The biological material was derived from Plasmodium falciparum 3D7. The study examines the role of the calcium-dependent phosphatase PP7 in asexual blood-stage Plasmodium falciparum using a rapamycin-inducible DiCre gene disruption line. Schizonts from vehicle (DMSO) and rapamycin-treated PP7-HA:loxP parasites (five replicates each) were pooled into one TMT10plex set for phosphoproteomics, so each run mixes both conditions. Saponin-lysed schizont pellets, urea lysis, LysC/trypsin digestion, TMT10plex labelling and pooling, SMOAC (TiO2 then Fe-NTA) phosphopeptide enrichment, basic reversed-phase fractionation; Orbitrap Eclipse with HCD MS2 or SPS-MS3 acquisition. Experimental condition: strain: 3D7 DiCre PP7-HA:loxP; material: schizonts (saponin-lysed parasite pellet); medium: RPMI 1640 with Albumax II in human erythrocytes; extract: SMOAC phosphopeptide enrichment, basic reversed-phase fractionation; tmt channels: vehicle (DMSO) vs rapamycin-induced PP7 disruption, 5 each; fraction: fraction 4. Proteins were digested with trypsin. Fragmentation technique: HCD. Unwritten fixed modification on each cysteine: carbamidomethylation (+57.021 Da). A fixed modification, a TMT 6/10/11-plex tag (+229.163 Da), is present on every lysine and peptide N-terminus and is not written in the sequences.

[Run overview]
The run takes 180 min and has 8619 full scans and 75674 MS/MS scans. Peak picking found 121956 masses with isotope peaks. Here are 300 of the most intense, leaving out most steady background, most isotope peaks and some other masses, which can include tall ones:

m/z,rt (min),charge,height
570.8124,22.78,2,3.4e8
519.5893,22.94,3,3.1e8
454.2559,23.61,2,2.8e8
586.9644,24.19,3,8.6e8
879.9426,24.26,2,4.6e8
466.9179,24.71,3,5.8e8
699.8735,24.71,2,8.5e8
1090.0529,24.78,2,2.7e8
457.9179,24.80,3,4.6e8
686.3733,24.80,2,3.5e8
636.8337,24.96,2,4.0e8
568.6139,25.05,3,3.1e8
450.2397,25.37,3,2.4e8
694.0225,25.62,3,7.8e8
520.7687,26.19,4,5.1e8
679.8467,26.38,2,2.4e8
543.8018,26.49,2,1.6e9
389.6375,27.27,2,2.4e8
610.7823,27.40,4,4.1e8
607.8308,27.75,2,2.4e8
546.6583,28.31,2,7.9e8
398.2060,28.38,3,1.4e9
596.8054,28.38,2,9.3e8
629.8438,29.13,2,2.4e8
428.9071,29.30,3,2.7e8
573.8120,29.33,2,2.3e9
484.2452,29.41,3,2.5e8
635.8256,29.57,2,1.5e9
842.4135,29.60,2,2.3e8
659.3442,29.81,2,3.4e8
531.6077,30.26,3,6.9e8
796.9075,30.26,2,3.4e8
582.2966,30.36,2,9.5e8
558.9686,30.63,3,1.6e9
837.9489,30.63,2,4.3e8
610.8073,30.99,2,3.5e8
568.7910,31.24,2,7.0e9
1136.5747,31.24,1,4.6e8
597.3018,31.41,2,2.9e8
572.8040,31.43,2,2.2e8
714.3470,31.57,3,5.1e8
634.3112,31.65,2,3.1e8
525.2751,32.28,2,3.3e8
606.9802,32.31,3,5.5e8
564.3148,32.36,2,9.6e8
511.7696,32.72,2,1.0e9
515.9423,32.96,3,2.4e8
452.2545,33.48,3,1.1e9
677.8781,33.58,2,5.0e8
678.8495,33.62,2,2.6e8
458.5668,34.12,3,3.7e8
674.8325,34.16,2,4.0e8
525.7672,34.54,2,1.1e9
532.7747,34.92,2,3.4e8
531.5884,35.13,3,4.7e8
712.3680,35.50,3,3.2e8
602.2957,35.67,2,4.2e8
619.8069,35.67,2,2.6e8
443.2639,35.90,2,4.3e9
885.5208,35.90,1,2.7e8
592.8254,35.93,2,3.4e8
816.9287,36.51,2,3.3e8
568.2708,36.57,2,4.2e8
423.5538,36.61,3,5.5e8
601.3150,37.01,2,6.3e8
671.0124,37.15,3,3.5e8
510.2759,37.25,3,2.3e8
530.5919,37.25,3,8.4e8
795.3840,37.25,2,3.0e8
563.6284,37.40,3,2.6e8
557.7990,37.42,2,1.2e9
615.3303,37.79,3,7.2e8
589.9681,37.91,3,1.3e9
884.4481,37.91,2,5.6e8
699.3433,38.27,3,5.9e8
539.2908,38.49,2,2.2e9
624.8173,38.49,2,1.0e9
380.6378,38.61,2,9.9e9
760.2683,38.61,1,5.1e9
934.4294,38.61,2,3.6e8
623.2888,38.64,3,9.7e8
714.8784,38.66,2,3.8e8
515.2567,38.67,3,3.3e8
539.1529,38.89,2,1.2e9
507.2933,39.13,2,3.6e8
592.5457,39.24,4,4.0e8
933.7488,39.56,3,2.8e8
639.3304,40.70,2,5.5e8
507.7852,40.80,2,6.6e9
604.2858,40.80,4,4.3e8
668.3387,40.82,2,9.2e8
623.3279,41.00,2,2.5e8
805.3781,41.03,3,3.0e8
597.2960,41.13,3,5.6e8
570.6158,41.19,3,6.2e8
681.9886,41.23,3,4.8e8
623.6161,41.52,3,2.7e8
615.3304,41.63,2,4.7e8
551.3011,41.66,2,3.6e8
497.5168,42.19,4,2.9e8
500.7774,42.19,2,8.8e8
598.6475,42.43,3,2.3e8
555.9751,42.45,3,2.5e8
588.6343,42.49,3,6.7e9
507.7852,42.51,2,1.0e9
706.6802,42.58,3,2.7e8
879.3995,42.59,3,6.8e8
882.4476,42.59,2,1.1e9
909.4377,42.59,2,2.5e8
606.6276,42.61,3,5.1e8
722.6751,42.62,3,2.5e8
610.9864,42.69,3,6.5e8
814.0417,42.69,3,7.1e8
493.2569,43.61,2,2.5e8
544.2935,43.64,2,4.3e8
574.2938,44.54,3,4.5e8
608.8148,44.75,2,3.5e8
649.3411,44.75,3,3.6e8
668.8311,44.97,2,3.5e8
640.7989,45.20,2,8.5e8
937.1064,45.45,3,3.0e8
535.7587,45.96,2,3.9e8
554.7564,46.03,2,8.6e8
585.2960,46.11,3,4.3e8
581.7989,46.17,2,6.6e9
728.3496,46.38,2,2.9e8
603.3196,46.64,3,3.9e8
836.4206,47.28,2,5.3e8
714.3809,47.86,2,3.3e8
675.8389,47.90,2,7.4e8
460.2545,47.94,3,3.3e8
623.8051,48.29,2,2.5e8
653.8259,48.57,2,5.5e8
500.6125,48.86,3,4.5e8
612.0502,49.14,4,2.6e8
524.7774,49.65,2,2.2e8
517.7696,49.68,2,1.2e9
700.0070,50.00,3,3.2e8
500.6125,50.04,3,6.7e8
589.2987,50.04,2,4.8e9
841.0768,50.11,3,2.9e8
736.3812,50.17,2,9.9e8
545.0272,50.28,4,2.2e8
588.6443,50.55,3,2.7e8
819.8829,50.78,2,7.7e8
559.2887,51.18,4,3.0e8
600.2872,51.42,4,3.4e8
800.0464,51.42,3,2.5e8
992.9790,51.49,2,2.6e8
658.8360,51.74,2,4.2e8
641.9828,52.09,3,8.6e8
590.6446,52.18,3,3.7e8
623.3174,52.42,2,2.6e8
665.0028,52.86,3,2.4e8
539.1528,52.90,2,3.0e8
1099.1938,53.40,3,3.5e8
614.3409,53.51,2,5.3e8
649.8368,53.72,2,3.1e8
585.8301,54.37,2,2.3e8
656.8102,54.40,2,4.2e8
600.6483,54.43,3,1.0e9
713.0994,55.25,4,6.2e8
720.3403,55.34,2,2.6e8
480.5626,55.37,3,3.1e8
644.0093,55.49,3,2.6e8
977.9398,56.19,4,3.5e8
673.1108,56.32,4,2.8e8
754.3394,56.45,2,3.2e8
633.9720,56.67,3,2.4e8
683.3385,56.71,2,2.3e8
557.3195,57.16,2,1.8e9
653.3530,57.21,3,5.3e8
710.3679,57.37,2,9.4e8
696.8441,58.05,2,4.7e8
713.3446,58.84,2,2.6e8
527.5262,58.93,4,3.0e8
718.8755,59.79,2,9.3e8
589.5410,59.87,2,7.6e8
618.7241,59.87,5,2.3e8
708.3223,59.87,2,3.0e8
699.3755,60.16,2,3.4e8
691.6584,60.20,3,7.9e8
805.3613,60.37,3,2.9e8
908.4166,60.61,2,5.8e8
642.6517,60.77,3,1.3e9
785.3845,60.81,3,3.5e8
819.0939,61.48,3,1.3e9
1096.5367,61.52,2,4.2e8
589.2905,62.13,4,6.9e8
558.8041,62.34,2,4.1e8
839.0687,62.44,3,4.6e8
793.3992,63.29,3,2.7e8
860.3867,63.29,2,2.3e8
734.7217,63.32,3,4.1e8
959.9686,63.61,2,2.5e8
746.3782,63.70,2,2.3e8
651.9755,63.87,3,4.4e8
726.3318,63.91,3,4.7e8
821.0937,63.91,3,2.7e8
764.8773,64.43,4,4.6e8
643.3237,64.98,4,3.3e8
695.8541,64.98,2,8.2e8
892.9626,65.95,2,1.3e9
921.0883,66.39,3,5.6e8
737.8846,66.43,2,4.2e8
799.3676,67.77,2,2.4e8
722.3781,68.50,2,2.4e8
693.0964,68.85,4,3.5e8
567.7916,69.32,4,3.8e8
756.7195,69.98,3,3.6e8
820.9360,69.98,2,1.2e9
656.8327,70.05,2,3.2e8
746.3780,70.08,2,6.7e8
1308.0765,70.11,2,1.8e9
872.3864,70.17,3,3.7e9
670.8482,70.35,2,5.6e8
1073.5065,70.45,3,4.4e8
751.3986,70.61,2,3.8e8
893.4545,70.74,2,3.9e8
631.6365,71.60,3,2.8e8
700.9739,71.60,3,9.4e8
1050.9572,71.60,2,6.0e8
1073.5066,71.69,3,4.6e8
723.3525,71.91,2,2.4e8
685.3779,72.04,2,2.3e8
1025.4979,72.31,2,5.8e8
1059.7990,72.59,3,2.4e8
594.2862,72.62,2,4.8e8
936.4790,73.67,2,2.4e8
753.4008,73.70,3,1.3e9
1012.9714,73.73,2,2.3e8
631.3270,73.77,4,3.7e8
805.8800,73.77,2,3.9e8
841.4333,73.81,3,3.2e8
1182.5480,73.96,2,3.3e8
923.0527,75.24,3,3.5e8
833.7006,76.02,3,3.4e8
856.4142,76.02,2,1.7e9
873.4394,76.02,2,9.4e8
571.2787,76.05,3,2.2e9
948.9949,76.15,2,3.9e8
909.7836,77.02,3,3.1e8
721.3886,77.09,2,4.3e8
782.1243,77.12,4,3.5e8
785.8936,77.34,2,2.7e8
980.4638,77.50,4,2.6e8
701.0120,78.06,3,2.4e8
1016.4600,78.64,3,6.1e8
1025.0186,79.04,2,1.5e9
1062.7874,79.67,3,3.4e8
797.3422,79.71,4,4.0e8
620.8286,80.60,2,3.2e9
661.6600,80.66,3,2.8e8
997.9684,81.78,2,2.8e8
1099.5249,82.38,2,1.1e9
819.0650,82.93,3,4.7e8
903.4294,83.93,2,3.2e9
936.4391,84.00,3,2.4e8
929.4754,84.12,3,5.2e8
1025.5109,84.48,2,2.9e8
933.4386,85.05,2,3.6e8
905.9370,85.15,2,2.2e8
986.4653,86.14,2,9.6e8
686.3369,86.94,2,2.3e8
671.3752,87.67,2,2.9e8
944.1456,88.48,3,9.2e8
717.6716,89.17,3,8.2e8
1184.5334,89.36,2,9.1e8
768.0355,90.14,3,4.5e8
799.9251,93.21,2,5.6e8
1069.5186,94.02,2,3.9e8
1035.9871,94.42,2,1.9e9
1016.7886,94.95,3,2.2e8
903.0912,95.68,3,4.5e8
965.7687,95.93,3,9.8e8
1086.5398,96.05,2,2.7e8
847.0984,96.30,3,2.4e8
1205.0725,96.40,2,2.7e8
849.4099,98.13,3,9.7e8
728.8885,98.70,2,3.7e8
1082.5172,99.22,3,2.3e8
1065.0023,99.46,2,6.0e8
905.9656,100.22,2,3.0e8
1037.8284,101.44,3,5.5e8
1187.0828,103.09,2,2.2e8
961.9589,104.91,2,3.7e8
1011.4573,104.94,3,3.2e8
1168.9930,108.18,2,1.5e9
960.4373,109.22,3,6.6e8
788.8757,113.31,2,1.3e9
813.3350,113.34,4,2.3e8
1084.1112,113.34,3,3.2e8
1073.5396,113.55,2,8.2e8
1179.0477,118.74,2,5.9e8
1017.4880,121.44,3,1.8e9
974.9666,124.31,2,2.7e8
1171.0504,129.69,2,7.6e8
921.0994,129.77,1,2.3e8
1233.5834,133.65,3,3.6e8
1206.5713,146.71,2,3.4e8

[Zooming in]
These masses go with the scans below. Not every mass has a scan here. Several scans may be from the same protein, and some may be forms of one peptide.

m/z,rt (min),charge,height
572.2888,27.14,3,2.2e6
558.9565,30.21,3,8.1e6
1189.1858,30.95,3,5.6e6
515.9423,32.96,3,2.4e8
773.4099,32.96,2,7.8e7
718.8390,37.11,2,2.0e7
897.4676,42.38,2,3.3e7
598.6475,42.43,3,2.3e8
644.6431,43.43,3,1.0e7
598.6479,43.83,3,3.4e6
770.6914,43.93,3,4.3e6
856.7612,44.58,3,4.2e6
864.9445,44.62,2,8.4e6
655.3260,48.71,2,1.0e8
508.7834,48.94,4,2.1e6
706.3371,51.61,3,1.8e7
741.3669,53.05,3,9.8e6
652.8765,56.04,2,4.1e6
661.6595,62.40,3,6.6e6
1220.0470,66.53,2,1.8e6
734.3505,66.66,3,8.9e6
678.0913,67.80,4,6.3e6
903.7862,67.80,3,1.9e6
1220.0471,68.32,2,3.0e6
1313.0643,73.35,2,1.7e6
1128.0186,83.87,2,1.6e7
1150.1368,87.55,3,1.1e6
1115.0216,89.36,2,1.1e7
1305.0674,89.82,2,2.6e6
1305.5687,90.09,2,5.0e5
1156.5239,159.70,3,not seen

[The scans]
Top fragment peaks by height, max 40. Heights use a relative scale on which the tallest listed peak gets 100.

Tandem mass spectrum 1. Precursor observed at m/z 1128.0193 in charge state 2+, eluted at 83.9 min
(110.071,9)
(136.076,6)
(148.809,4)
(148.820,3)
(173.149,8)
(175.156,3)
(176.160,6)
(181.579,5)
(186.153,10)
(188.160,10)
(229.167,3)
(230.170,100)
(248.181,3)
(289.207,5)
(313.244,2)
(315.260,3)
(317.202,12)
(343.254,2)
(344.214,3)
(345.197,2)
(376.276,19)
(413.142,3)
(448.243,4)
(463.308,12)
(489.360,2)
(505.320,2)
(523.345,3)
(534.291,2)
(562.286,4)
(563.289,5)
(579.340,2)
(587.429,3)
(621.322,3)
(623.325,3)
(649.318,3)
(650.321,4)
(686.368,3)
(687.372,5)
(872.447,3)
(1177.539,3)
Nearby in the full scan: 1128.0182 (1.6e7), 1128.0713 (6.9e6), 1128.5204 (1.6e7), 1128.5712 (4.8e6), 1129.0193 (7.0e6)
Assignments: 136.076: Imm-Y | 230.170: whole tag | 289.207: a1 | 317.202: b1 | 376.276: y1 | 448.243: b2 | 463.308: y2 | 534.291: a3 | 562.286: b3 | 621.322: a4 | 649.318: b4
Proposed peptide: SMNSLNS[Phospho]NDIYEDSK, tentative; alternatively SMNSLNSNDIY[Phospho]EDSK, doubtful
Localization is not certain.
Source protein: Eukaryotic translation initiation factor 4E, putative (PF3D7_0111800, B9ZSJ0)

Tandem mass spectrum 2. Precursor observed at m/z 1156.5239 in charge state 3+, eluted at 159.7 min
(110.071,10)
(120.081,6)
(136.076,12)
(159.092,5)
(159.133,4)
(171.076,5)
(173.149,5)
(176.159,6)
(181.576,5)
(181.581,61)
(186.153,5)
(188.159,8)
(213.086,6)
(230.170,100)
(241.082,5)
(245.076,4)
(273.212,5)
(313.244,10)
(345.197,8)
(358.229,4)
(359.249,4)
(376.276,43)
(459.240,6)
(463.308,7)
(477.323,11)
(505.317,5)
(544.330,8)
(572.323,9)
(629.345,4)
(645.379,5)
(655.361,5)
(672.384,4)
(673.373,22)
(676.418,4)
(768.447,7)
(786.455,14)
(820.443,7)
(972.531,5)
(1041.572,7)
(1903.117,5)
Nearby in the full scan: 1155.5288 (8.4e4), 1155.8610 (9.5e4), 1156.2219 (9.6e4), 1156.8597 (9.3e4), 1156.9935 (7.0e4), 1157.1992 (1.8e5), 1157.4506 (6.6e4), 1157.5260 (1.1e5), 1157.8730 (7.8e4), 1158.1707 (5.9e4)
Assignments: none made
Proposed peptide: not identified

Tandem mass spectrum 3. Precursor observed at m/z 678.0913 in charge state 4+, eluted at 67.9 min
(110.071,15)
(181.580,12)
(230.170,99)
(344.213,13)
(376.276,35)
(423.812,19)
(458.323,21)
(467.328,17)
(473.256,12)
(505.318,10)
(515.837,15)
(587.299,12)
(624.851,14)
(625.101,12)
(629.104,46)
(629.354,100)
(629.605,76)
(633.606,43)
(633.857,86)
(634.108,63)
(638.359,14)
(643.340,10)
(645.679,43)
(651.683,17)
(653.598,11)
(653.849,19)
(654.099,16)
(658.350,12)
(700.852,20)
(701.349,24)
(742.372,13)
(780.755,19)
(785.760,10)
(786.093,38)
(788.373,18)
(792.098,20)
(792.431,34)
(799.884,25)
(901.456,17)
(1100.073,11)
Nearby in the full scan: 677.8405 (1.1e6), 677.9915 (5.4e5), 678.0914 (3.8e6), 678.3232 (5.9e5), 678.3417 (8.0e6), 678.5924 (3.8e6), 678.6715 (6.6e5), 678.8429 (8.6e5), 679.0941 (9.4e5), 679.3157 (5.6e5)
Assignments: 230.170: whole tag | 344.213: b1 | 376.276: y1 | 423.812: y3^2+ | 458.323: y4-98^2+ | 473.256: b2 | 515.837: y5-98^2+ | 587.299: b3 | 643.340: b9^2+ | 653.598: prec-98^4+ | 653.849: prec-98^4+ 13C | 654.099: prec-98^4+ 13C2 | 700.852: b10^2+ | 701.349: b10^2+ 13C | 742.372: b11-98^2+ | 788.373: b5 | 799.884: b12-98^2+ | 901.456: b6
Proposed peptide: NENNSLLRDDT[Phospho]DS[Phospho]LKK, confident
Source protein: Uncharacterized protein (PF3D7_1114500, Q8IIL7)

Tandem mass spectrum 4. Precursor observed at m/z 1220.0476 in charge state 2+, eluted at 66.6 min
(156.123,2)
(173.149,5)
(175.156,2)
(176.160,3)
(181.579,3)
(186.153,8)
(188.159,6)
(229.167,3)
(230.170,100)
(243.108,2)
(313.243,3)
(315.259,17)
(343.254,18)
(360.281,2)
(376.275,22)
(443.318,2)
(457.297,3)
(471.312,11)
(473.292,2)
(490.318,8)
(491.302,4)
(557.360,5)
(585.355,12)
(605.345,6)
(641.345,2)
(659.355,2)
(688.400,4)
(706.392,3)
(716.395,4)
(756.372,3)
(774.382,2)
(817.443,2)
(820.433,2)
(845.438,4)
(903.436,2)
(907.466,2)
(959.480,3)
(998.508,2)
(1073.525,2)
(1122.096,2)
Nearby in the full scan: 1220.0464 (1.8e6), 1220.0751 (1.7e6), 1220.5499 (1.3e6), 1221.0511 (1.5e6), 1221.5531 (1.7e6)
Assignments: 230.170: whole tag | 243.108: internal QN | 315.259: a1 | 343.254: b1 | 376.275: y1 | 443.318: a2 | 471.312: b2 | 473.292: y2-18 | 491.302: y2 | 557.360: a3 | 585.355: b3 | 605.345: y3 | 688.400: a4 | 706.392: y4 | 716.395: b4 | 817.443: a5 | 820.433: y5 | 845.438: b5 | 907.466: y6 | 959.480: b6 | 1073.525: b7
Proposed peptide: IQNMENNYS[Phospho]ESNTNDK, tentative; alternatively IQNMENNY[Phospho]SESNTNDK, tentative
Localization is not certain.
Source protein: Maspardin (PF3D7_1441600, Q8IL54)

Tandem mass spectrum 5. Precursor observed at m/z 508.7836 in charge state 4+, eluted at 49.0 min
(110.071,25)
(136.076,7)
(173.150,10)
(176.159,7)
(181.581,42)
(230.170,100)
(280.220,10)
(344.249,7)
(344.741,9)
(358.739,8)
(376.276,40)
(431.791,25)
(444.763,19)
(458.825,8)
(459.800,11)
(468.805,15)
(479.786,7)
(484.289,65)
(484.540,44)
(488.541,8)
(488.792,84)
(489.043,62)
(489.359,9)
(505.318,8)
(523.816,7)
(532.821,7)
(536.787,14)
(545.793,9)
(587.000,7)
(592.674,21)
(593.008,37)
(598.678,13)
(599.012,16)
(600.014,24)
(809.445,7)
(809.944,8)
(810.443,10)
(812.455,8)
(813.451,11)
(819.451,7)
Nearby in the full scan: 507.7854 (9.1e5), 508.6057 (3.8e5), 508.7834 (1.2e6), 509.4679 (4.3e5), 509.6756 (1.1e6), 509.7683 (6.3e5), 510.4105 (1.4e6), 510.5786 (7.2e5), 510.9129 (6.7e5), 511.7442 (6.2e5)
Assignments: 230.170: whole tag | 358.739: b2^2+ | 376.276: y1 | 431.791: y3^2+ | 444.763: b4^2+ | 484.289: prec-98^4+ | 484.540: prec-98^4+ 13C | 505.318: y2 | 523.816: y5-98^2+ | 536.787: b6-98^2+
Proposed peptide: KEGDS[Phospho]DKEK, fairly confident
Source protein: 26S proteasome regulatory subunit RPN10, putative (PF3D7_0807800, Q8IAR6)

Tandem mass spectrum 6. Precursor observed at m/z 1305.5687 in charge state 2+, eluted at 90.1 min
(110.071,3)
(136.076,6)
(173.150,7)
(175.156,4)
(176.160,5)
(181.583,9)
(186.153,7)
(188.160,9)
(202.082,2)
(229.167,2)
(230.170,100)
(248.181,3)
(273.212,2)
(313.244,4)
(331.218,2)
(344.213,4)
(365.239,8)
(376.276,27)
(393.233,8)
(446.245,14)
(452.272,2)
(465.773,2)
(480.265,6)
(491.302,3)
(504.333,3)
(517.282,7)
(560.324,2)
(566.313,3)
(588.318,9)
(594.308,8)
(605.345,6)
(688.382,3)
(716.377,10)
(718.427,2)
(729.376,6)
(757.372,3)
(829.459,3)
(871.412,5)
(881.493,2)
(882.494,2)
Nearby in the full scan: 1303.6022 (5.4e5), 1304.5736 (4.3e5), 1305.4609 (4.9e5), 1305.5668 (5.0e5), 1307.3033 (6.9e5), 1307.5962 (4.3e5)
Assignments: 136.076: Imm-Y | 230.170: whole tag | 365.239: a1 | 376.276: y1 | 393.233: b1 | 452.272: a2 | 480.265: b2 | 491.302: y2 | 566.313: a3 | 588.318: y3-17 | 594.308: b3 | 605.345: y3 | 718.427: y4 | 729.376: a4 | 757.372: b4 | 871.412: b5 | 881.493: y5 | 882.494: y5 13C
Proposed peptide: YSNYNSS[Phospho]ENMNDYINDK via the M+1 peak, tentative; alternatively YSNYNS[Phospho]SENMNDYINDK via the M+1 peak, tentative
Localization is not certain.
Source protein: Maspardin (PF3D7_1441600, Q8IL54)

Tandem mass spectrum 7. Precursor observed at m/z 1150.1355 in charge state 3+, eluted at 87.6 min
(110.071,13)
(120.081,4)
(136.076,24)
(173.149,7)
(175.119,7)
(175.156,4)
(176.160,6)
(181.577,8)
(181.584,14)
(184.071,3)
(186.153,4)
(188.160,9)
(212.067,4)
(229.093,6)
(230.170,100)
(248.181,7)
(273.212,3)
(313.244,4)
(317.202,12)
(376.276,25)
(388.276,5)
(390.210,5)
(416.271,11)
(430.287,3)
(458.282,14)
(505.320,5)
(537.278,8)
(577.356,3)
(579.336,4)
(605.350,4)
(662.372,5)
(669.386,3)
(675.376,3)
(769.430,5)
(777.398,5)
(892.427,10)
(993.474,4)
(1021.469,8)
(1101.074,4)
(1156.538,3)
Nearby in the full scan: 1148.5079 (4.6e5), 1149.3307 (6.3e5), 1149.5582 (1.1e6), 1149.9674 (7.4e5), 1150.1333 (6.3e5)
Assignments: 120.081: Imm-F | 136.076: Imm-Y | 175.119: y1 | 230.170: whole tag | 317.202: b1 | 388.276: a2 | 390.210: y3 | 416.271: b2 | 537.278: y4 | 579.336: b3 | 662.372: b4-98 | 777.398: b5-98 | 892.427: b6-98 | 1021.469: b7-98
Proposed peptide: SVYT[Phospho]DDEYEYNNSSNNNNNSNYFNTR via the M+1 peak, fairly confident
Source protein: Eukaryotic translation initiation factor 4E, putative (PF3D7_0111800, B9ZSJ0)

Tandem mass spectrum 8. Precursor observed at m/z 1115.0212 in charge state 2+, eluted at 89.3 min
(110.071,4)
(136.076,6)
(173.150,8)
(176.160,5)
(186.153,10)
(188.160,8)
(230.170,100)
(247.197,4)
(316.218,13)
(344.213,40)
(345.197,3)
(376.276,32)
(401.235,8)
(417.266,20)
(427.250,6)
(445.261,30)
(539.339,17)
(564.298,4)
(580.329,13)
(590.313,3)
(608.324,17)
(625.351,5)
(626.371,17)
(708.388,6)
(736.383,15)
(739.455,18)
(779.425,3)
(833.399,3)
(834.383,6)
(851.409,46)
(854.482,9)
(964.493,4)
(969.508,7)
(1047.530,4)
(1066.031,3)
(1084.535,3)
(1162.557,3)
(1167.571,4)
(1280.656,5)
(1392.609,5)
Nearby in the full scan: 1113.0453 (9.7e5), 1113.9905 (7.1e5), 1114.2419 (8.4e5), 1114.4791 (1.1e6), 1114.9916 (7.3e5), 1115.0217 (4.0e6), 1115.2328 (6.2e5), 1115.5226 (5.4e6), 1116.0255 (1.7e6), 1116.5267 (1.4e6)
Assignments: 136.076: Imm-Y | 230.170: whole tag | 316.218: a1 | 344.213: b1 | 376.276: y1 | 417.266: a2 | 427.250: b2-18 | 445.261: b2 | 539.339: y2 | 580.329: a3 | 590.313: b3-18 | 608.324: b3 | 626.371: y3 | 708.388: a4 | 736.383: b4 | 739.455: y4 | 833.399: b5-18 | 834.383: b5-17 | 851.409: b5 | 854.482: y5 | 964.493: b6 | 969.508: y6 | 1047.530: b7-98 | 1066.031: prec-98^2+ | 1084.535: y7 | 1162.557: b8-98 | 1167.571: y8-98 | 1280.656: y9-98 | 1392.609: b10-98
Proposed peptide: NTYQDIT[Phospho]DDDLSYK, confident
Source protein: Maspardin (PF3D7_1441600, Q8IL54)

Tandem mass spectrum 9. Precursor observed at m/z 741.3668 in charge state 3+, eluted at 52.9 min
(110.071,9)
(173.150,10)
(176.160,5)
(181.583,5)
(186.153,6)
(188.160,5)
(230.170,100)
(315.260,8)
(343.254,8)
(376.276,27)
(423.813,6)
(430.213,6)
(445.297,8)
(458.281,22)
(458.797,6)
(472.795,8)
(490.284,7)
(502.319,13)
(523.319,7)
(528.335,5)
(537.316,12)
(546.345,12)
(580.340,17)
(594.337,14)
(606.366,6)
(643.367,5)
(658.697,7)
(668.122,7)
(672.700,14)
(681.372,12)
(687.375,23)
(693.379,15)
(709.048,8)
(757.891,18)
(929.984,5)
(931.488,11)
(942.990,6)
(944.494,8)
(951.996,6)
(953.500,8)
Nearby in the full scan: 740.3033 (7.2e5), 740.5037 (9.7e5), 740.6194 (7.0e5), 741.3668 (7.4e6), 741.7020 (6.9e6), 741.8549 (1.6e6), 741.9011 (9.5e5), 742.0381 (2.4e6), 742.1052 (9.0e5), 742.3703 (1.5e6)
Assignments: 230.170: whole tag | 315.260: a1 | 343.254: b1 | 376.276: y1 | 445.297: y2-98 | 458.281: b2 | 472.795: b4^2+ | 537.316: b5^2+ | 546.345: y3-98 | 594.337: b6^2+
Proposed peptide: IDKEENM[Oxidation]EDTS[Phospho]K, fairly confident; alternatively IDKEENM[Oxidation]EDT[Phospho]SK, doubtful
Localization is not certain.
Source protein: 26S proteasome regulatory subunit RPN10, putative (PF3D7_0807800, Q8IAR6)

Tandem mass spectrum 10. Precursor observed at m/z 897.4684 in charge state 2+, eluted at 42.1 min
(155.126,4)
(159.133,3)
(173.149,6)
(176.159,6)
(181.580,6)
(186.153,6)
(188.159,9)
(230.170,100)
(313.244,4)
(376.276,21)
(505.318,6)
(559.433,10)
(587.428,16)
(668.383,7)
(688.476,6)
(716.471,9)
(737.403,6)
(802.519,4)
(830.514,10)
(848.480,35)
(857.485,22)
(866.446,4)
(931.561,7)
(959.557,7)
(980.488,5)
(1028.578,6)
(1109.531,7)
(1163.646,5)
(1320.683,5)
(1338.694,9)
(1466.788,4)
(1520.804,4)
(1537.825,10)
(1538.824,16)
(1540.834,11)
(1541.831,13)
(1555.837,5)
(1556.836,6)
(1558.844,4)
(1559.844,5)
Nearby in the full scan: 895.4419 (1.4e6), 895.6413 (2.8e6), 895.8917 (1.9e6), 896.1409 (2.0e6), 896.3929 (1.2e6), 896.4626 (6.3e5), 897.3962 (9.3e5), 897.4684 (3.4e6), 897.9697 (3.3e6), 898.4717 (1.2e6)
Assignments: 230.170: whole tag | 376.276: y1 | 505.318: y2 | 559.433: a1 | 587.428: b1 | 668.383: y3 | 688.476: a2 | 716.471: b2 | 737.403: y4-98 | 802.519: a3 | 830.514: b3 | 848.480: prec-98^2+ | 866.446: y5-98 | 931.561: a4 | 959.557: b4 | 980.488: y6-98 | 1028.578: b5-98 | 1109.531: b5-17 | 1320.683: b7-98
Proposed peptide: KENES[Phospho]YEK, confident
Source protein: 26S proteasome regulatory subunit RPN10, putative (PF3D7_0807800, Q8IAR6)

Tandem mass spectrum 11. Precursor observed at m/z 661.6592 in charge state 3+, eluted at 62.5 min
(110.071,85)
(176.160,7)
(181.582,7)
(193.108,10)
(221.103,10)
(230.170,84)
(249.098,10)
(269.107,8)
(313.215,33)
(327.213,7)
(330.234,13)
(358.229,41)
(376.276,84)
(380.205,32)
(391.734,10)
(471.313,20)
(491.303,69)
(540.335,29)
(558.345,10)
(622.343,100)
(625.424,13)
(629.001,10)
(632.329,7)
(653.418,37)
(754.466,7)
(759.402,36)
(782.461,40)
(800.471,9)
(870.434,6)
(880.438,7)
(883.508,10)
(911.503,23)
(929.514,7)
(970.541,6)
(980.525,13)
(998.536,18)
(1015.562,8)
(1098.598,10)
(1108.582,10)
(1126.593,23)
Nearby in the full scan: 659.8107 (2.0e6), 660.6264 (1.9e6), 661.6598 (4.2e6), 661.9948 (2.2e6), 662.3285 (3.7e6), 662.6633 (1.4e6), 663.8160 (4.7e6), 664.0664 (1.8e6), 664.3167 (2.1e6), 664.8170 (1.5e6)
Assignments: 110.071: Imm-H | 230.170: whole tag | 269.107: internal HM | 330.234: a1 | 358.229: b1 | 376.276: y1 | 380.205: y4^2+ | 471.313: b2 | 491.303: y2 | 540.335: b3-98 | 622.343: y3 | 629.001: prec-98^3+ | 632.329: b9-98^2+ | 653.418: b4-98 | 759.402: y4 | 782.461: b5-98 | 870.434: y5-17 | 880.438: b5 | 911.503: b6-98 | 998.536: b7-98 | 1126.593: b8-98
Proposed peptide: QLS[Phospho]LEESQHMDK, confident
Source protein: 26S proteasome regulatory subunit RPN10, putative (PF3D7_0807800, Q8IAR6)

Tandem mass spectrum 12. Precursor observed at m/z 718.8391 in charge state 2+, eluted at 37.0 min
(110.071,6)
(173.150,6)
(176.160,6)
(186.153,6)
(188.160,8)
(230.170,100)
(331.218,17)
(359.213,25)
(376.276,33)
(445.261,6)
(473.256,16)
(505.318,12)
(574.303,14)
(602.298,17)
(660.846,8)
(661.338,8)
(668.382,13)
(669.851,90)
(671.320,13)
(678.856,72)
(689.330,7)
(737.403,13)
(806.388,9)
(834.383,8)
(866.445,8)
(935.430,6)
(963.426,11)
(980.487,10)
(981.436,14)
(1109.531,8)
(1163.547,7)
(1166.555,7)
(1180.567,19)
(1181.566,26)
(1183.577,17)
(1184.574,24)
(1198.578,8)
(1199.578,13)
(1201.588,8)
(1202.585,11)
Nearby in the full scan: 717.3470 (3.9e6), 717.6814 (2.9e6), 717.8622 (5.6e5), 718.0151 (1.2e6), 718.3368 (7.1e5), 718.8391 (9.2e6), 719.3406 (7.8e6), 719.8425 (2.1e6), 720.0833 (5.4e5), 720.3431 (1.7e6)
Relative to scan 10, the neutral mass is about 357.26 Da lighter. Recurring here: that scan's y1, y2 and y3. Shifted by that mass: that scan's b2 to 359.213 (b1 here), b3 to 473.256 (b2 here), b4 to 602.298 (b3 here).
Assignments: 230.170: whole tag | 331.218: a1 | 359.213: b1 | 376.276: y1 | 445.261: a2 | 473.256: b2 | 505.318: y2 | 574.303: a3 | 602.298: b3 | 668.382: y3 | 669.851: prec-98^2+ | 671.320: b4-98 | 737.403: y4-98 | 834.383: b5-98 | 866.445: y5-98 | 963.426: b6-98 | 980.487: y6-98
Proposed peptide: ENES[Phospho]YEK, confident
Source protein: 26S proteasome regulatory subunit RPN10, putative (PF3D7_0807800, Q8IAR6)

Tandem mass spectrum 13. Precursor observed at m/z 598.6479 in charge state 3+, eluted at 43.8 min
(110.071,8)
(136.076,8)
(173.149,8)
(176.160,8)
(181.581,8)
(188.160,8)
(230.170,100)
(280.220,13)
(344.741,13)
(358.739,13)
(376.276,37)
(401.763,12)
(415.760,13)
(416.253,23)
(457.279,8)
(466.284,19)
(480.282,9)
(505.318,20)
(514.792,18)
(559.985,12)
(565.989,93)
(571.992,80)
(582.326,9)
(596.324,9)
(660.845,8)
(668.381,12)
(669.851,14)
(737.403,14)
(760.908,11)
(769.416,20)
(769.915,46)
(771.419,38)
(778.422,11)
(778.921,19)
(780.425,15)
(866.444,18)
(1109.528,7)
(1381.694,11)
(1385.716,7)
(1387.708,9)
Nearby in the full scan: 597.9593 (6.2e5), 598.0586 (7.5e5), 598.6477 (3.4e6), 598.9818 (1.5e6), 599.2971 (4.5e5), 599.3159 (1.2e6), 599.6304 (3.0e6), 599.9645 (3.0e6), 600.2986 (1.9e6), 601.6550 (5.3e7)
Same neutral mass as scan 10, at another charge, but 2 min later. Recurring here: scan 10's y1, y2 and y3.
Assignments: 136.076: Imm-Y | 230.170: whole tag | 358.739: b2^2+ | 376.276: y1 | 415.760: b3^2+ | 480.282: b4^2+ | 505.318: y2 | 514.792: b5-98^2+ | 565.989: prec-98^3+ | 596.324: b6-98^2+ | 660.845: b7-98^2+ | 668.381: y3 | 737.403: y4-98 | 866.444: y5-98 | 1109.528: b5-17
Proposed peptide: KENES[Phospho]YEK, confident
Source protein: 26S proteasome regulatory subunit RPN10, putative (PF3D7_0807800, Q8IAR6)

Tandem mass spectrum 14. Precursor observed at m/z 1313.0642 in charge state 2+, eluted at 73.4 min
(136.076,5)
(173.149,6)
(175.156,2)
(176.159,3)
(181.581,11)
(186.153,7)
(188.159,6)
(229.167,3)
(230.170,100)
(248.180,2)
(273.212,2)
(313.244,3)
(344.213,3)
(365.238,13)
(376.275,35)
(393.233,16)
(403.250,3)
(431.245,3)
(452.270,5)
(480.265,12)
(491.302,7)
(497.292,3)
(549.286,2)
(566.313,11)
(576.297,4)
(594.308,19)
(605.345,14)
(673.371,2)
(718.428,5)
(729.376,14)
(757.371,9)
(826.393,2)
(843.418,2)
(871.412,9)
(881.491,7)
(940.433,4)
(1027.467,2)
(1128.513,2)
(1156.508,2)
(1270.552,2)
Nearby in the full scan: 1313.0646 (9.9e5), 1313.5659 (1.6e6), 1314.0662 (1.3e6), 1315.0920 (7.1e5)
Assignments: 136.076: Imm-Y | 230.170: whole tag | 365.238: a1 | 376.275: y1 | 393.233: b1 | 452.270: a2 | 480.265: b2 | 491.302: y2 | 566.313: a3 | 576.297: b3-18 | 594.308: b3 | 605.345: y3 | 718.428: y4 | 729.376: a4 | 757.371: b4 | 843.418: a5 | 871.412: b5 | 881.491: y5 | 940.433: b6-98 | 1027.467: b7-98 | 1156.508: b8-98 | 1270.552: b9-98
Proposed peptide: YSNYNS[Phospho]SENM[Oxidation]NDYINDK, leaning; alternatively YSNYNSS[Phospho]ENM[Oxidation]NDYINDK, doubtful
Localization is not certain.
Source protein: Maspardin (PF3D7_1441600, Q8IL54)

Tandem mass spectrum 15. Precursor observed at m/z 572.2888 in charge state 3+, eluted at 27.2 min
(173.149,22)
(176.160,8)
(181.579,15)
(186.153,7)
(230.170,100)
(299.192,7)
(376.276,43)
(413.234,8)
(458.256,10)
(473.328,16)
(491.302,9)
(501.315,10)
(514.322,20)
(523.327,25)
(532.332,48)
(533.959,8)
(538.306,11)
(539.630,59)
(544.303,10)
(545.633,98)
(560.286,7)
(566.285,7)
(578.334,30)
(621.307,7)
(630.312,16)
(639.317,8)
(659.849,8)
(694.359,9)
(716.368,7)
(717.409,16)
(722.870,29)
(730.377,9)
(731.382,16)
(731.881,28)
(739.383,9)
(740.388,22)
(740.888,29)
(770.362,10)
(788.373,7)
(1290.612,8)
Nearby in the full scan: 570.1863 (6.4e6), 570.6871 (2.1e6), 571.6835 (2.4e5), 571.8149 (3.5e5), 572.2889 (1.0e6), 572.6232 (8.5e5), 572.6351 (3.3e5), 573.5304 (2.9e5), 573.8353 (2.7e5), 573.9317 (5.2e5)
Assignments: 230.170: whole tag | 376.276: y1 | 413.234: b2-98 | 491.302: y2 | 538.306: y7^2+ | 539.630: prec-98^3+ | 566.285: prec-18^3+ | 578.334: y3 | 621.307: b9-98^2+ | 659.849: y9^2+ | 717.409: y4-17 | 770.362: b5-98
Proposed peptide: S[Phospho]NENNIRSDK, confident
Source protein: Heat shock factor-binding protein 1 (PF3D7_1120900, Q8IIF8)

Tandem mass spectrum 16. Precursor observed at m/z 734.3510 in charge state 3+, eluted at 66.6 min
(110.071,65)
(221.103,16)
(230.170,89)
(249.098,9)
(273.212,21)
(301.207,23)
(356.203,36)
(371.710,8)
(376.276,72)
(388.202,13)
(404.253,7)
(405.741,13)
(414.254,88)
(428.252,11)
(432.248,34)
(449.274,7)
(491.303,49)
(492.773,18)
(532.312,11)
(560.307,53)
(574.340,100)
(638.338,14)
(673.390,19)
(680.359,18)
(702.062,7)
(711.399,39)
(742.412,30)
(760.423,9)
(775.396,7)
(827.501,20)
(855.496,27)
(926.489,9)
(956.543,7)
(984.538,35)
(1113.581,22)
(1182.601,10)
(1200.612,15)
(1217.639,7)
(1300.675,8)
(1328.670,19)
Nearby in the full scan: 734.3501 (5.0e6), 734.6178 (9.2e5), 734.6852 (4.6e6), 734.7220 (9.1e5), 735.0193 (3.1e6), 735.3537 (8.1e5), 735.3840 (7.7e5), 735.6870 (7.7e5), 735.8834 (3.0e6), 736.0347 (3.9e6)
Assignments: 110.071: Imm-H | 230.170: whole tag | 273.212: a1 | 301.207: b1 | 356.203: y4-64^2+ | 376.276: y1 | 388.202: y4^2+ | 404.253: a2 | 432.248: b2 | 491.303: y2 | 532.312: a3 | 560.307: b3 | 574.340: y3-64 | 638.338: y3 | 673.390: b4 | 711.399: y4-64 | 742.412: b5-98 | 775.396: y4 | 855.496: b6-98 | 926.489: y6-64 | 984.538: b7-98 | 1113.581: b8-98 | 1200.612: b9-98 | 1328.670: b10-98
Proposed peptide: AMQLS[Phospho]LEESQHM[Oxidation]DK, confident
Source protein: 26S proteasome regulatory subunit RPN10, putative (PF3D7_0807800, Q8IAR6)

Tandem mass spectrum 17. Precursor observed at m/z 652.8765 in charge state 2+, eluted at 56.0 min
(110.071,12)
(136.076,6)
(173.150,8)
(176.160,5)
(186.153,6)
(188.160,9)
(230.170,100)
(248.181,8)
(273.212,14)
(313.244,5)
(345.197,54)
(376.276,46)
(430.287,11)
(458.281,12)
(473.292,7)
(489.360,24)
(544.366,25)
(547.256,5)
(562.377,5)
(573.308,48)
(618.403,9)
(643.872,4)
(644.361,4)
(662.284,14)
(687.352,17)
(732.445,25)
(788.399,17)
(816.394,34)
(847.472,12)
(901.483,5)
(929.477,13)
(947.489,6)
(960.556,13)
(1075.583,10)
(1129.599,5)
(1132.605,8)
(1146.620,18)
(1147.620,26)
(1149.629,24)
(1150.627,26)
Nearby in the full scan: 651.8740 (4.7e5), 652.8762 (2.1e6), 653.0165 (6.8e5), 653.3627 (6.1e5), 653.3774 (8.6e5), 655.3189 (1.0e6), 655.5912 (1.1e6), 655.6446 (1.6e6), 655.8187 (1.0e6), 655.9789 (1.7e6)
Assignments: 230.170: whole tag | 345.197: b1 | 376.276: y1 | 430.287: a2 | 458.281: b2 | 489.360: y2 | 573.308: b3 | 618.403: y3 | 643.872: prec-18^2+ | 644.361: prec-17^2+ | 687.352: b4 | 732.445: y4 | 788.399: a5 | 816.394: b5 | 847.472: y5 | 901.483: a6 | 929.477: b6 | 960.556: y6
Proposed peptide: DIDNELK, confident
Source protein: 26S proteasome regulatory subunit RPN10, putative (PF3D7_0807800, Q8IAR6)

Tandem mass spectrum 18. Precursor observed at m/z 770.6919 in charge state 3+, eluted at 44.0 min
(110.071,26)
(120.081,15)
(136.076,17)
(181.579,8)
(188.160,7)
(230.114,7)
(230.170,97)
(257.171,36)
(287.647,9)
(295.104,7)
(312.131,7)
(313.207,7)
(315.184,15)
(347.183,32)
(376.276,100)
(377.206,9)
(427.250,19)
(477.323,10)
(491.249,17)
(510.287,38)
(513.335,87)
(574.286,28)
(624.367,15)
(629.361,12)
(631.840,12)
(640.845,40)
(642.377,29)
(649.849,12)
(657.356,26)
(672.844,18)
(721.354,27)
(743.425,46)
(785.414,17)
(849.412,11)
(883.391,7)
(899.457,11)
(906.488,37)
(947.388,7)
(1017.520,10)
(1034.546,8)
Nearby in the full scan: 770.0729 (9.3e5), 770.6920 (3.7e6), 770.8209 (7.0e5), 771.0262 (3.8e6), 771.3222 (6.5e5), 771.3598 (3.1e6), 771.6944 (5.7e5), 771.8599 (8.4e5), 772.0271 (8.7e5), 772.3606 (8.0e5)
Assignments: 110.071: Imm-H | 120.081: Imm-F | 136.076: Imm-Y | 230.114: internal TQ | 230.170: whole tag | 257.171: y2^2+ | 376.276: y1 | 377.206: b1 | 427.250: b2-64 | 491.249: b2 | 513.335: y2 | 574.286: b3-98 | 624.367: y3-18 | 642.377: y3 | 721.354: b4-98 | 743.425: y4 | 849.412: b5-98 | 883.391: b5-64 | 906.488: y5 | 947.388: b5 | 1017.520: y6-17 | 1034.546: y6
Proposed peptide: M[Oxidation]NT[Phospho]FQNNTQYTEHK, confident
Source protein: SSD domain-containing protein (PF3D7_1445800, Q8IL15)

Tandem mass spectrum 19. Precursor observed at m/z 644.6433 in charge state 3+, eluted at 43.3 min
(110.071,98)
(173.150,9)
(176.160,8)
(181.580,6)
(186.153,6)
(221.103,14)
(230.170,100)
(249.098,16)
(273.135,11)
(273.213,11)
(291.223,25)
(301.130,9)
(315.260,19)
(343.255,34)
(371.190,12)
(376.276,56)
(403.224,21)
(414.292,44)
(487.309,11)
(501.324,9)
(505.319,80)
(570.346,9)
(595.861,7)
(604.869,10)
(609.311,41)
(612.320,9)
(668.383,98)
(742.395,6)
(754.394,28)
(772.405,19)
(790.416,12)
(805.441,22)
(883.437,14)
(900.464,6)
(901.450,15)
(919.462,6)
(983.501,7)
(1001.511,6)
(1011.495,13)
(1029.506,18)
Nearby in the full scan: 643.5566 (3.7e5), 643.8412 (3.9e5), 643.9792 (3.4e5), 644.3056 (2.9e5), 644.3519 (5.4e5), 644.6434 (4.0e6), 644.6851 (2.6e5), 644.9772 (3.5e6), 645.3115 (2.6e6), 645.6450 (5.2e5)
Assignments: 110.071: Imm-H | 230.170: whole tag | 273.135: internal HY-28 | 301.130: internal HY | 315.260: a1 | 343.255: b1 | 376.276: y1 | 403.224: y4^2+ | 414.292: b2 | 487.309: y2-18 | 501.324: b3 | 505.319: y2 | 570.346: b4-98 | 668.383: y3 | 772.405: b6-98 | 805.441: y4 | 901.450: b7-98 | 1029.506: b8-98
Proposed peptide: IASS[Phospho]SDEQHYEK, tentative; alternatively IASSS[Phospho]DEQHYEK, doubtful
Localization is not certain.
Source protein: Maspardin (PF3D7_1441600, Q8IL54)

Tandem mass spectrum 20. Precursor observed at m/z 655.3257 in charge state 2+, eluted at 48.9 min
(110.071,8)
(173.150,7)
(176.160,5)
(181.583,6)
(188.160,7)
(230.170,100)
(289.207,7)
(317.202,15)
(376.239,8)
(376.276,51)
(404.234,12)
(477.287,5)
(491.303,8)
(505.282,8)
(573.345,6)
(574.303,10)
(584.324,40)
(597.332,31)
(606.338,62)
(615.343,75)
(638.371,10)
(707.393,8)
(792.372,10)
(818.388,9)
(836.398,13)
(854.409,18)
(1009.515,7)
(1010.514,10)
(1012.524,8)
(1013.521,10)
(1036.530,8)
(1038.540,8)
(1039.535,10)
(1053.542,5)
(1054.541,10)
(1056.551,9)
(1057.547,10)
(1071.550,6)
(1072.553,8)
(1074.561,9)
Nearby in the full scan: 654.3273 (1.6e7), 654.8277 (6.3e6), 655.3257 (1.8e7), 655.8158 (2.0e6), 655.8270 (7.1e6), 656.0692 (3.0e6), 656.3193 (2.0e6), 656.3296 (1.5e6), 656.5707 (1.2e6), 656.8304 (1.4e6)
Assignments: 230.170: whole tag | 289.207: a1 | 317.202: b1 | 376.239: a2 | 376.276: y1 | 404.234: b2 | 477.287: a3 | 491.303: y2 | 505.282: b3 | 574.303: b4-98 | 606.338: prec-98^2+ | 638.371: y3 | 707.393: y4-98 | 836.398: b6-98
Proposed peptide: SSTS[Phospho]FDK, confident
Source protein: EELM2 domain-containing protein, putative (PF3D7_0519800, Q8I3R2)

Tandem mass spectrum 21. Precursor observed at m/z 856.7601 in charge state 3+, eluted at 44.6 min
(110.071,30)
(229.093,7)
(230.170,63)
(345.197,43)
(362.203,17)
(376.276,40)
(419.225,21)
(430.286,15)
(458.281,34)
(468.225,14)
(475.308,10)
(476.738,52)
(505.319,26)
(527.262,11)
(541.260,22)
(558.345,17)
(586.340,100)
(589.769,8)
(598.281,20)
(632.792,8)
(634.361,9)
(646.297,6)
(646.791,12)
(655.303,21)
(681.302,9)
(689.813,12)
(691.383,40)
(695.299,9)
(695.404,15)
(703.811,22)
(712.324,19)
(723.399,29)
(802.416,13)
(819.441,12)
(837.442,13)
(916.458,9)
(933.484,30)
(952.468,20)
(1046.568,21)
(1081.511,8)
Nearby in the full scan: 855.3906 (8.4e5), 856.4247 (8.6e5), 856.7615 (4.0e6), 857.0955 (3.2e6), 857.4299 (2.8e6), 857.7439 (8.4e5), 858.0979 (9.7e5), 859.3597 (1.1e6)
Assignments: 110.071: Imm-H | 229.093: internal NN | 230.170: whole tag | 345.197: b1 | 362.203: b4^2+ | 376.276: y1 | 419.225: b5^2+ | 430.286: a2 | 458.281: b2 | 468.225: b6-17^2+ | 476.738: b6^2+ | 505.319: y2 | 541.260: b7^2+ | 558.345: a3 | 586.340: b3 | 589.769: b8-17^2+ | 598.281: b8^2+ | 634.361: y3 | 646.297: b9-18^2+ | 646.791: b9-17^2+ | 655.303: b9^2+ | 691.383: y4 | 695.404: a4 | 703.811: b10-17^2+ | 712.324: b10^2+ | 723.399: b4 | 802.416: y5-17 | 819.441: y5 | 837.442: b5 | 916.458: y6-17 | 933.484: y6 | 952.468: b6 | 1046.568: y7 | 1081.511: b7
Proposed peptide: DIQHNDENNNVINQGEEK, confident
Source protein: 26S proteasome regulatory subunit RPN10, putative (PF3D7_0807800, Q8IAR6)

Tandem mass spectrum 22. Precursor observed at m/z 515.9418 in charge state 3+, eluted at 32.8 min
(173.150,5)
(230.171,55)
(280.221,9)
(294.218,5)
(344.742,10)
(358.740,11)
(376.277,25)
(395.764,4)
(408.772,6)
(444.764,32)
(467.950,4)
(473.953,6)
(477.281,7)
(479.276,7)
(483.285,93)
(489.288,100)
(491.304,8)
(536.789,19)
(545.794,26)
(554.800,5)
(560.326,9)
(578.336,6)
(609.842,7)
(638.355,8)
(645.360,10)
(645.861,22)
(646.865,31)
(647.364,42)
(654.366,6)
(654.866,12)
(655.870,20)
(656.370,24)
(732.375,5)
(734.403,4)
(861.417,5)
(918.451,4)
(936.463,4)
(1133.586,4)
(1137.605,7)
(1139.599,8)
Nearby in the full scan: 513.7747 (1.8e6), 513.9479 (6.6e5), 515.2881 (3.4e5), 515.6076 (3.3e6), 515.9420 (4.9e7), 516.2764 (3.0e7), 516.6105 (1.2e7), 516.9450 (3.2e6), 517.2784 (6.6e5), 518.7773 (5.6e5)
Compared with scan 5, this peptide measures about 486.30 Da lighter. Recurring here: scan 5's b2^2+, b4^2+ and y1.
Assignments: 230.171: whole tag | 294.218: b1^2+ | 358.740: b2^2+ | 376.277: y1 | 444.764: b4^2+ | 479.276: b5-98^2+ | 483.285: prec-98^3+ | 491.304: y2 | 536.789: b6-98^2+ | 560.326: y3-98 | 732.375: y5-98 | 861.417: y6-98
Proposed peptide: KEGDS[Phospho]DK, confident
Source protein: 26S proteasome regulatory subunit RPN10, putative (PF3D7_0807800, Q8IAR6)

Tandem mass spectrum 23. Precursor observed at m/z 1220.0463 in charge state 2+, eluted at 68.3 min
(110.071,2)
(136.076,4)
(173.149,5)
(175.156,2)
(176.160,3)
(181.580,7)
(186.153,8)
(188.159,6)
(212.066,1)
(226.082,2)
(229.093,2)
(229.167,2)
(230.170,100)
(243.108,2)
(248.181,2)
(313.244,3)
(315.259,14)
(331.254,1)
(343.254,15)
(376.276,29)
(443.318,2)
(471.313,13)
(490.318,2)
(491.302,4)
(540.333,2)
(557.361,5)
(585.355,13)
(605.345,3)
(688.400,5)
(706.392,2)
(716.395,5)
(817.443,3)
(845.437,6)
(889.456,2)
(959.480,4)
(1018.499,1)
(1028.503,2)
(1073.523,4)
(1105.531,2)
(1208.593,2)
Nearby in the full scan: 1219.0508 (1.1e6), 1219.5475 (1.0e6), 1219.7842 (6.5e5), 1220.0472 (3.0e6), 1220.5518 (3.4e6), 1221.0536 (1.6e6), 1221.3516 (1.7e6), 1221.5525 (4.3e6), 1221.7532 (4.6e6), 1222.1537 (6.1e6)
Assignments: 136.076: Imm-Y | 229.093: internal NN | 230.170: whole tag | 243.108: internal QN | 315.259: a1 | 343.254: b1 | 376.276: y1 | 443.318: a2 | 471.313: b2 | 491.302: y2 | 557.361: a3 | 585.355: b3 | 605.345: y3 | 688.400: a4 | 706.392: y4 | 716.395: b4 | 817.443: a5 | 845.437: b5 | 889.456: y6-98 | 959.480: b6 | 1018.499: y7-98 | 1073.523: b7 | 1105.531: y8-98
Proposed peptide: IQNMENNYSES[Phospho]NTNDK, leaning; alternatively IQNMENNYS[Phospho]ESNTNDK, doubtful
Localization is not certain.
Source protein: Maspardin (PF3D7_1441600, Q8IL54)

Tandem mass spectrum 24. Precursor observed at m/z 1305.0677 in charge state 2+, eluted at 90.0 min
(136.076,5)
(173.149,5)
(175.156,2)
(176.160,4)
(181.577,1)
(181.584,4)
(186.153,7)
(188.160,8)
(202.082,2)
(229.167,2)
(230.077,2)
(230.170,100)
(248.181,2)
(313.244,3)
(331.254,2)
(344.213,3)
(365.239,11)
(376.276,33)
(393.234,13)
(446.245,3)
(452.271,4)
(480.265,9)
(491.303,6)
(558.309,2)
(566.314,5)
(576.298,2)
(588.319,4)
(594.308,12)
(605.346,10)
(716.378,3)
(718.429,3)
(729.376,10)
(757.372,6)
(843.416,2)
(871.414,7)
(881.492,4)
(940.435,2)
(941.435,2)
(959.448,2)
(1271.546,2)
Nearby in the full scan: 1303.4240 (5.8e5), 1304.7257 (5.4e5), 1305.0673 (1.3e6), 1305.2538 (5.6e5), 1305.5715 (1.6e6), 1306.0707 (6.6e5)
Assignments: 136.076: Imm-Y | 202.082: internal SN | 230.077: internal ND | 230.170: whole tag | 365.239: a1 | 376.276: y1 | 393.234: b1 | 452.271: a2 | 480.265: b2 | 491.303: y2 | 566.314: a3 | 576.298: b3-18 | 588.319: y3-17 | 594.308: b3 | 605.346: y3 | 718.429: y4 | 729.376: a4 | 757.372: b4 | 843.416: a5 | 871.414: b5 | 881.492: y5 | 940.435: b6-98 | 941.435: b6-98 13C
Proposed peptide: YSNYNS[Phospho]SENMNDYINDK, tentative; alternatively YSNYNSS[Phospho]ENMNDYINDK, tentative
Localization is not certain.
Source protein: Maspardin (PF3D7_1441600, Q8IL54)

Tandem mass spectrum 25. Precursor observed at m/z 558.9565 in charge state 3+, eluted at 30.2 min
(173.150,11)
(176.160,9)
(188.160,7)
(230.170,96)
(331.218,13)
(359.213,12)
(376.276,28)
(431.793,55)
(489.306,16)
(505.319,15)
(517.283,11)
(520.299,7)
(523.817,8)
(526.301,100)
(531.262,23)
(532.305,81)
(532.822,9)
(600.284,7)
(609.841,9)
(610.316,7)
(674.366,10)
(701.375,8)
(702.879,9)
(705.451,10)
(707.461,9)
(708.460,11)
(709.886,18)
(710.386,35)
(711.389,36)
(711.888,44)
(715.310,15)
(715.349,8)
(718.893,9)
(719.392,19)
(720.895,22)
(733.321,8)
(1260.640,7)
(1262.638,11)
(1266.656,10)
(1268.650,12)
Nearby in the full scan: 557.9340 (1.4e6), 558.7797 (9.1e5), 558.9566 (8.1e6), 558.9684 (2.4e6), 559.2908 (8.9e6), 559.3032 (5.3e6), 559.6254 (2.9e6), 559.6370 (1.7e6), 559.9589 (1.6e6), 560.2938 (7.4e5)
Relative to scan 5, this peptide measures about 357.26 Da lighter. The peaks in common include that scan's y1, y2 and y3^2+.
Assignments: 230.170: whole tag | 331.218: a1 | 359.213: b1 | 376.276: y1 | 431.793: y3^2+ | 489.306: y4^2+ | 505.319: y2 | 523.817: y5-98^2+ | 526.301: prec-98^3+ | 531.262: b3 | 600.284: b4-98 | 609.841: y7-98^2+ | 715.310: b5-98
Proposed peptide: EGDS[Phospho]DKEK, confident
Source protein: 26S proteasome regulatory subunit RPN10, putative (PF3D7_0807800, Q8IAR6)

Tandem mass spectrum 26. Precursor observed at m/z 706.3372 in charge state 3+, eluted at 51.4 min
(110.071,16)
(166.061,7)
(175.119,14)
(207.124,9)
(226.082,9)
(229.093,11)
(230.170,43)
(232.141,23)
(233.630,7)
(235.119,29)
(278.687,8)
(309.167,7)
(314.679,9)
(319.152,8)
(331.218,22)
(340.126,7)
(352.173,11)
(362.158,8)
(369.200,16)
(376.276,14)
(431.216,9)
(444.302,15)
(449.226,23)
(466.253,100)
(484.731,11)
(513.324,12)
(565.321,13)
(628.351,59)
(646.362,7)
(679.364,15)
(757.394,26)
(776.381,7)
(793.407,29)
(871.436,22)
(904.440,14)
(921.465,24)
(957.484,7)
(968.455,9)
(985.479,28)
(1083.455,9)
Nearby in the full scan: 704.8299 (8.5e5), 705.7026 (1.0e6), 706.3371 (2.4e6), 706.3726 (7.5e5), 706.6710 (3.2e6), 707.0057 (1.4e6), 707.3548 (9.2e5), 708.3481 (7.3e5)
Assignments: 110.071: Imm-H | 175.119: y1 | 207.124: internal PH-28 | 229.093: internal NN | 230.170: whole tag | 232.141: y2 | 233.630: y4^2+ | 235.119: internal PH | 331.218: b1 | 352.173: y3-17 | 369.200: y3 | 444.302: b2 | 449.226: y4-17 | 466.253: y4 | 513.324: b3-98 | 565.321: y5 | 628.351: b4-98 | 679.364: y6 | 757.394: b5-98 | 776.381: y7-17 | 793.407: y7 | 871.436: b6-98 | 904.440: y8-17 | 921.465: y8 | 985.479: b7-98 | 1083.455: b7
Proposed peptide: TLS[Phospho]DENNLQNNVPHGR, confident
Source protein: EELM2 domain-containing protein, putative (PF3D7_0519800, Q8I3R2)

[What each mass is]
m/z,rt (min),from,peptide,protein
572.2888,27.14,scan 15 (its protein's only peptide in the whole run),S[Phospho]NENNIRSDK,Heat shock factor-binding protein 1 (Q8IIF8) (rests on one peptide)
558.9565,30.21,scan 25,EGDS[Phospho]DKEK,"26S proteasome regulatory subunit RPN10, putative (Q8IAR6)"
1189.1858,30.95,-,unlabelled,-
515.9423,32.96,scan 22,KEGDS[Phospho]DK,"26S proteasome regulatory subunit RPN10, putative (Q8IAR6)"
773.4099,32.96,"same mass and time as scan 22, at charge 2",KEGDS[Phospho]DK,"26S proteasome regulatory subunit RPN10, putative (Q8IAR6)"
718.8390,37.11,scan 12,ENES[Phospho]YEK,"26S proteasome regulatory subunit RPN10, putative (Q8IAR6)"
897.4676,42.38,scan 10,KENES[Phospho]YEK,"26S proteasome regulatory subunit RPN10, putative (Q8IAR6)"
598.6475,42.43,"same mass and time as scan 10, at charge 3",KENES[Phospho]YEK,"26S proteasome regulatory subunit RPN10, putative (Q8IAR6)"
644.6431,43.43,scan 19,IASS[Phospho]SDEQHYEK (site uncertain),Maspardin (Q8IL54)
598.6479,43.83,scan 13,KENES[Phospho]YEK,"26S proteasome regulatory subunit RPN10, putative (Q8IAR6)"
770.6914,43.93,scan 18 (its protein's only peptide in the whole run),M[Oxidation]NT[Phospho]FQNNTQYTEHK,SSD domain-containing protein (Q8IL15) (rests on one peptide)
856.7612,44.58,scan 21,DIQHNDENNNVINQGEEK,"26S proteasome regulatory subunit RPN10, putative (Q8IAR6)"
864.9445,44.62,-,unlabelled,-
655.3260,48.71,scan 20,SSTS[Phospho]FDK,"EELM2 domain-containing protein, putative (Q8I3R2)"
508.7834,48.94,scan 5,KEGDS[Phospho]DKEK,"26S proteasome regulatory subunit RPN10, putative (Q8IAR6)"
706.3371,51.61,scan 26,TLS[Phospho]DENNLQNNVPHGR,"EELM2 domain-containing protein, putative (Q8I3R2)"
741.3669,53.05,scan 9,IDKEENM[Oxidation]EDTS[Phospho]K (site uncertain),"26S proteasome regulatory subunit RPN10, putative (Q8IAR6)"
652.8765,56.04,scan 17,DIDNELK,"26S proteasome regulatory subunit RPN10, putative (Q8IAR6)"
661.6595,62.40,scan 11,QLS[Phospho]LEESQHMDK,"26S proteasome regulatory subunit RPN10, putative (Q8IAR6)"
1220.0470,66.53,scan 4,IQNMENNYS[Phospho]ESNTNDK (site uncertain),Maspardin (Q8IL54)
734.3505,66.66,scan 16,AMQLS[Phospho]LEESQHM[Oxidation]DK,"26S proteasome regulatory subunit RPN10, putative (Q8IAR6)"
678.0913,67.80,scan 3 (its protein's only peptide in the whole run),NENNSLLRDDT[Phospho]DS[Phospho]LKK,Uncharacterized protein (Q8IIL7) (rests on one peptide)
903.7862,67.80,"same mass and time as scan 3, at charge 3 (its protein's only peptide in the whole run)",NENNSLLRDDT[Phospho]DS[Phospho]LKK,Uncharacterized protein (Q8IIL7) (rests on one peptide)
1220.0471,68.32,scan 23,IQNMENNYSES[Phospho]NTNDK (site uncertain),Maspardin (Q8IL54)
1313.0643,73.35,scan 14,YSNYNS[Phospho]SENM[Oxidation]NDYINDK (site uncertain),Maspardin (Q8IL54)
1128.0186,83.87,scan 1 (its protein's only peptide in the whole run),SMNSLNS[Phospho]NDIYEDSK (site uncertain),"Eukaryotic translation initiation factor 4E, putative (B9ZSJ0) (rests on one peptide)"
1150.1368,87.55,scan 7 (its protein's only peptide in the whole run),SVYT[Phospho]DDEYEYNNSSNNNNNSNYFNTR via the M+1 peak,"Eukaryotic translation initiation factor 4E, putative (B9ZSJ0) (rests on one peptide)"
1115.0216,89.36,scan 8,NTYQDIT[Phospho]DDDLSYK,Maspardin (Q8IL54)
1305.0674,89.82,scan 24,YSNYNS[Phospho]SENMNDYINDK (site uncertain),Maspardin (Q8IL54)
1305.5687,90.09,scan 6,YSNYNSS[Phospho]ENMNDYINDK via the M+1 peak (site uncertain),Maspardin (Q8IL54)
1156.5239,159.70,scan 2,unlabelled,-

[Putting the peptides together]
- Scans 1 and 7: 2 peptides of Eukaryotic translation initiation factor 4E, putative (PF3D7_0111800, B9ZSJ0). These scans cover residues 572-586 and 593-618 of its 620 residues.
- Scans 4, 6, 8, 14, 19, 23 and 24: 4 peptides of Maspardin (PF3D7_1441600, Q8IL54). These scans cover residues 385-415, 419-434 and 494-505 of its 569 residues.
- Scans 5, 9, 10, 11, 12, 13, 16, 17, 21, 22 and 25: 10 peptides of 26S proteasome regulatory subunit RPN10, putative (PF3D7_0807800, Q8IAR6). These scans cover residues 208-221, 258-264, 390-397, 401-412, 422-439 and 470-478 of its 481 residues.
- Scans 20 and 26: 2 peptides of EELM2 domain-containing protein, putative (PF3D7_0519800, Q8I3R2). These scans cover residues 201-207 and 226-241 of its 668 residues.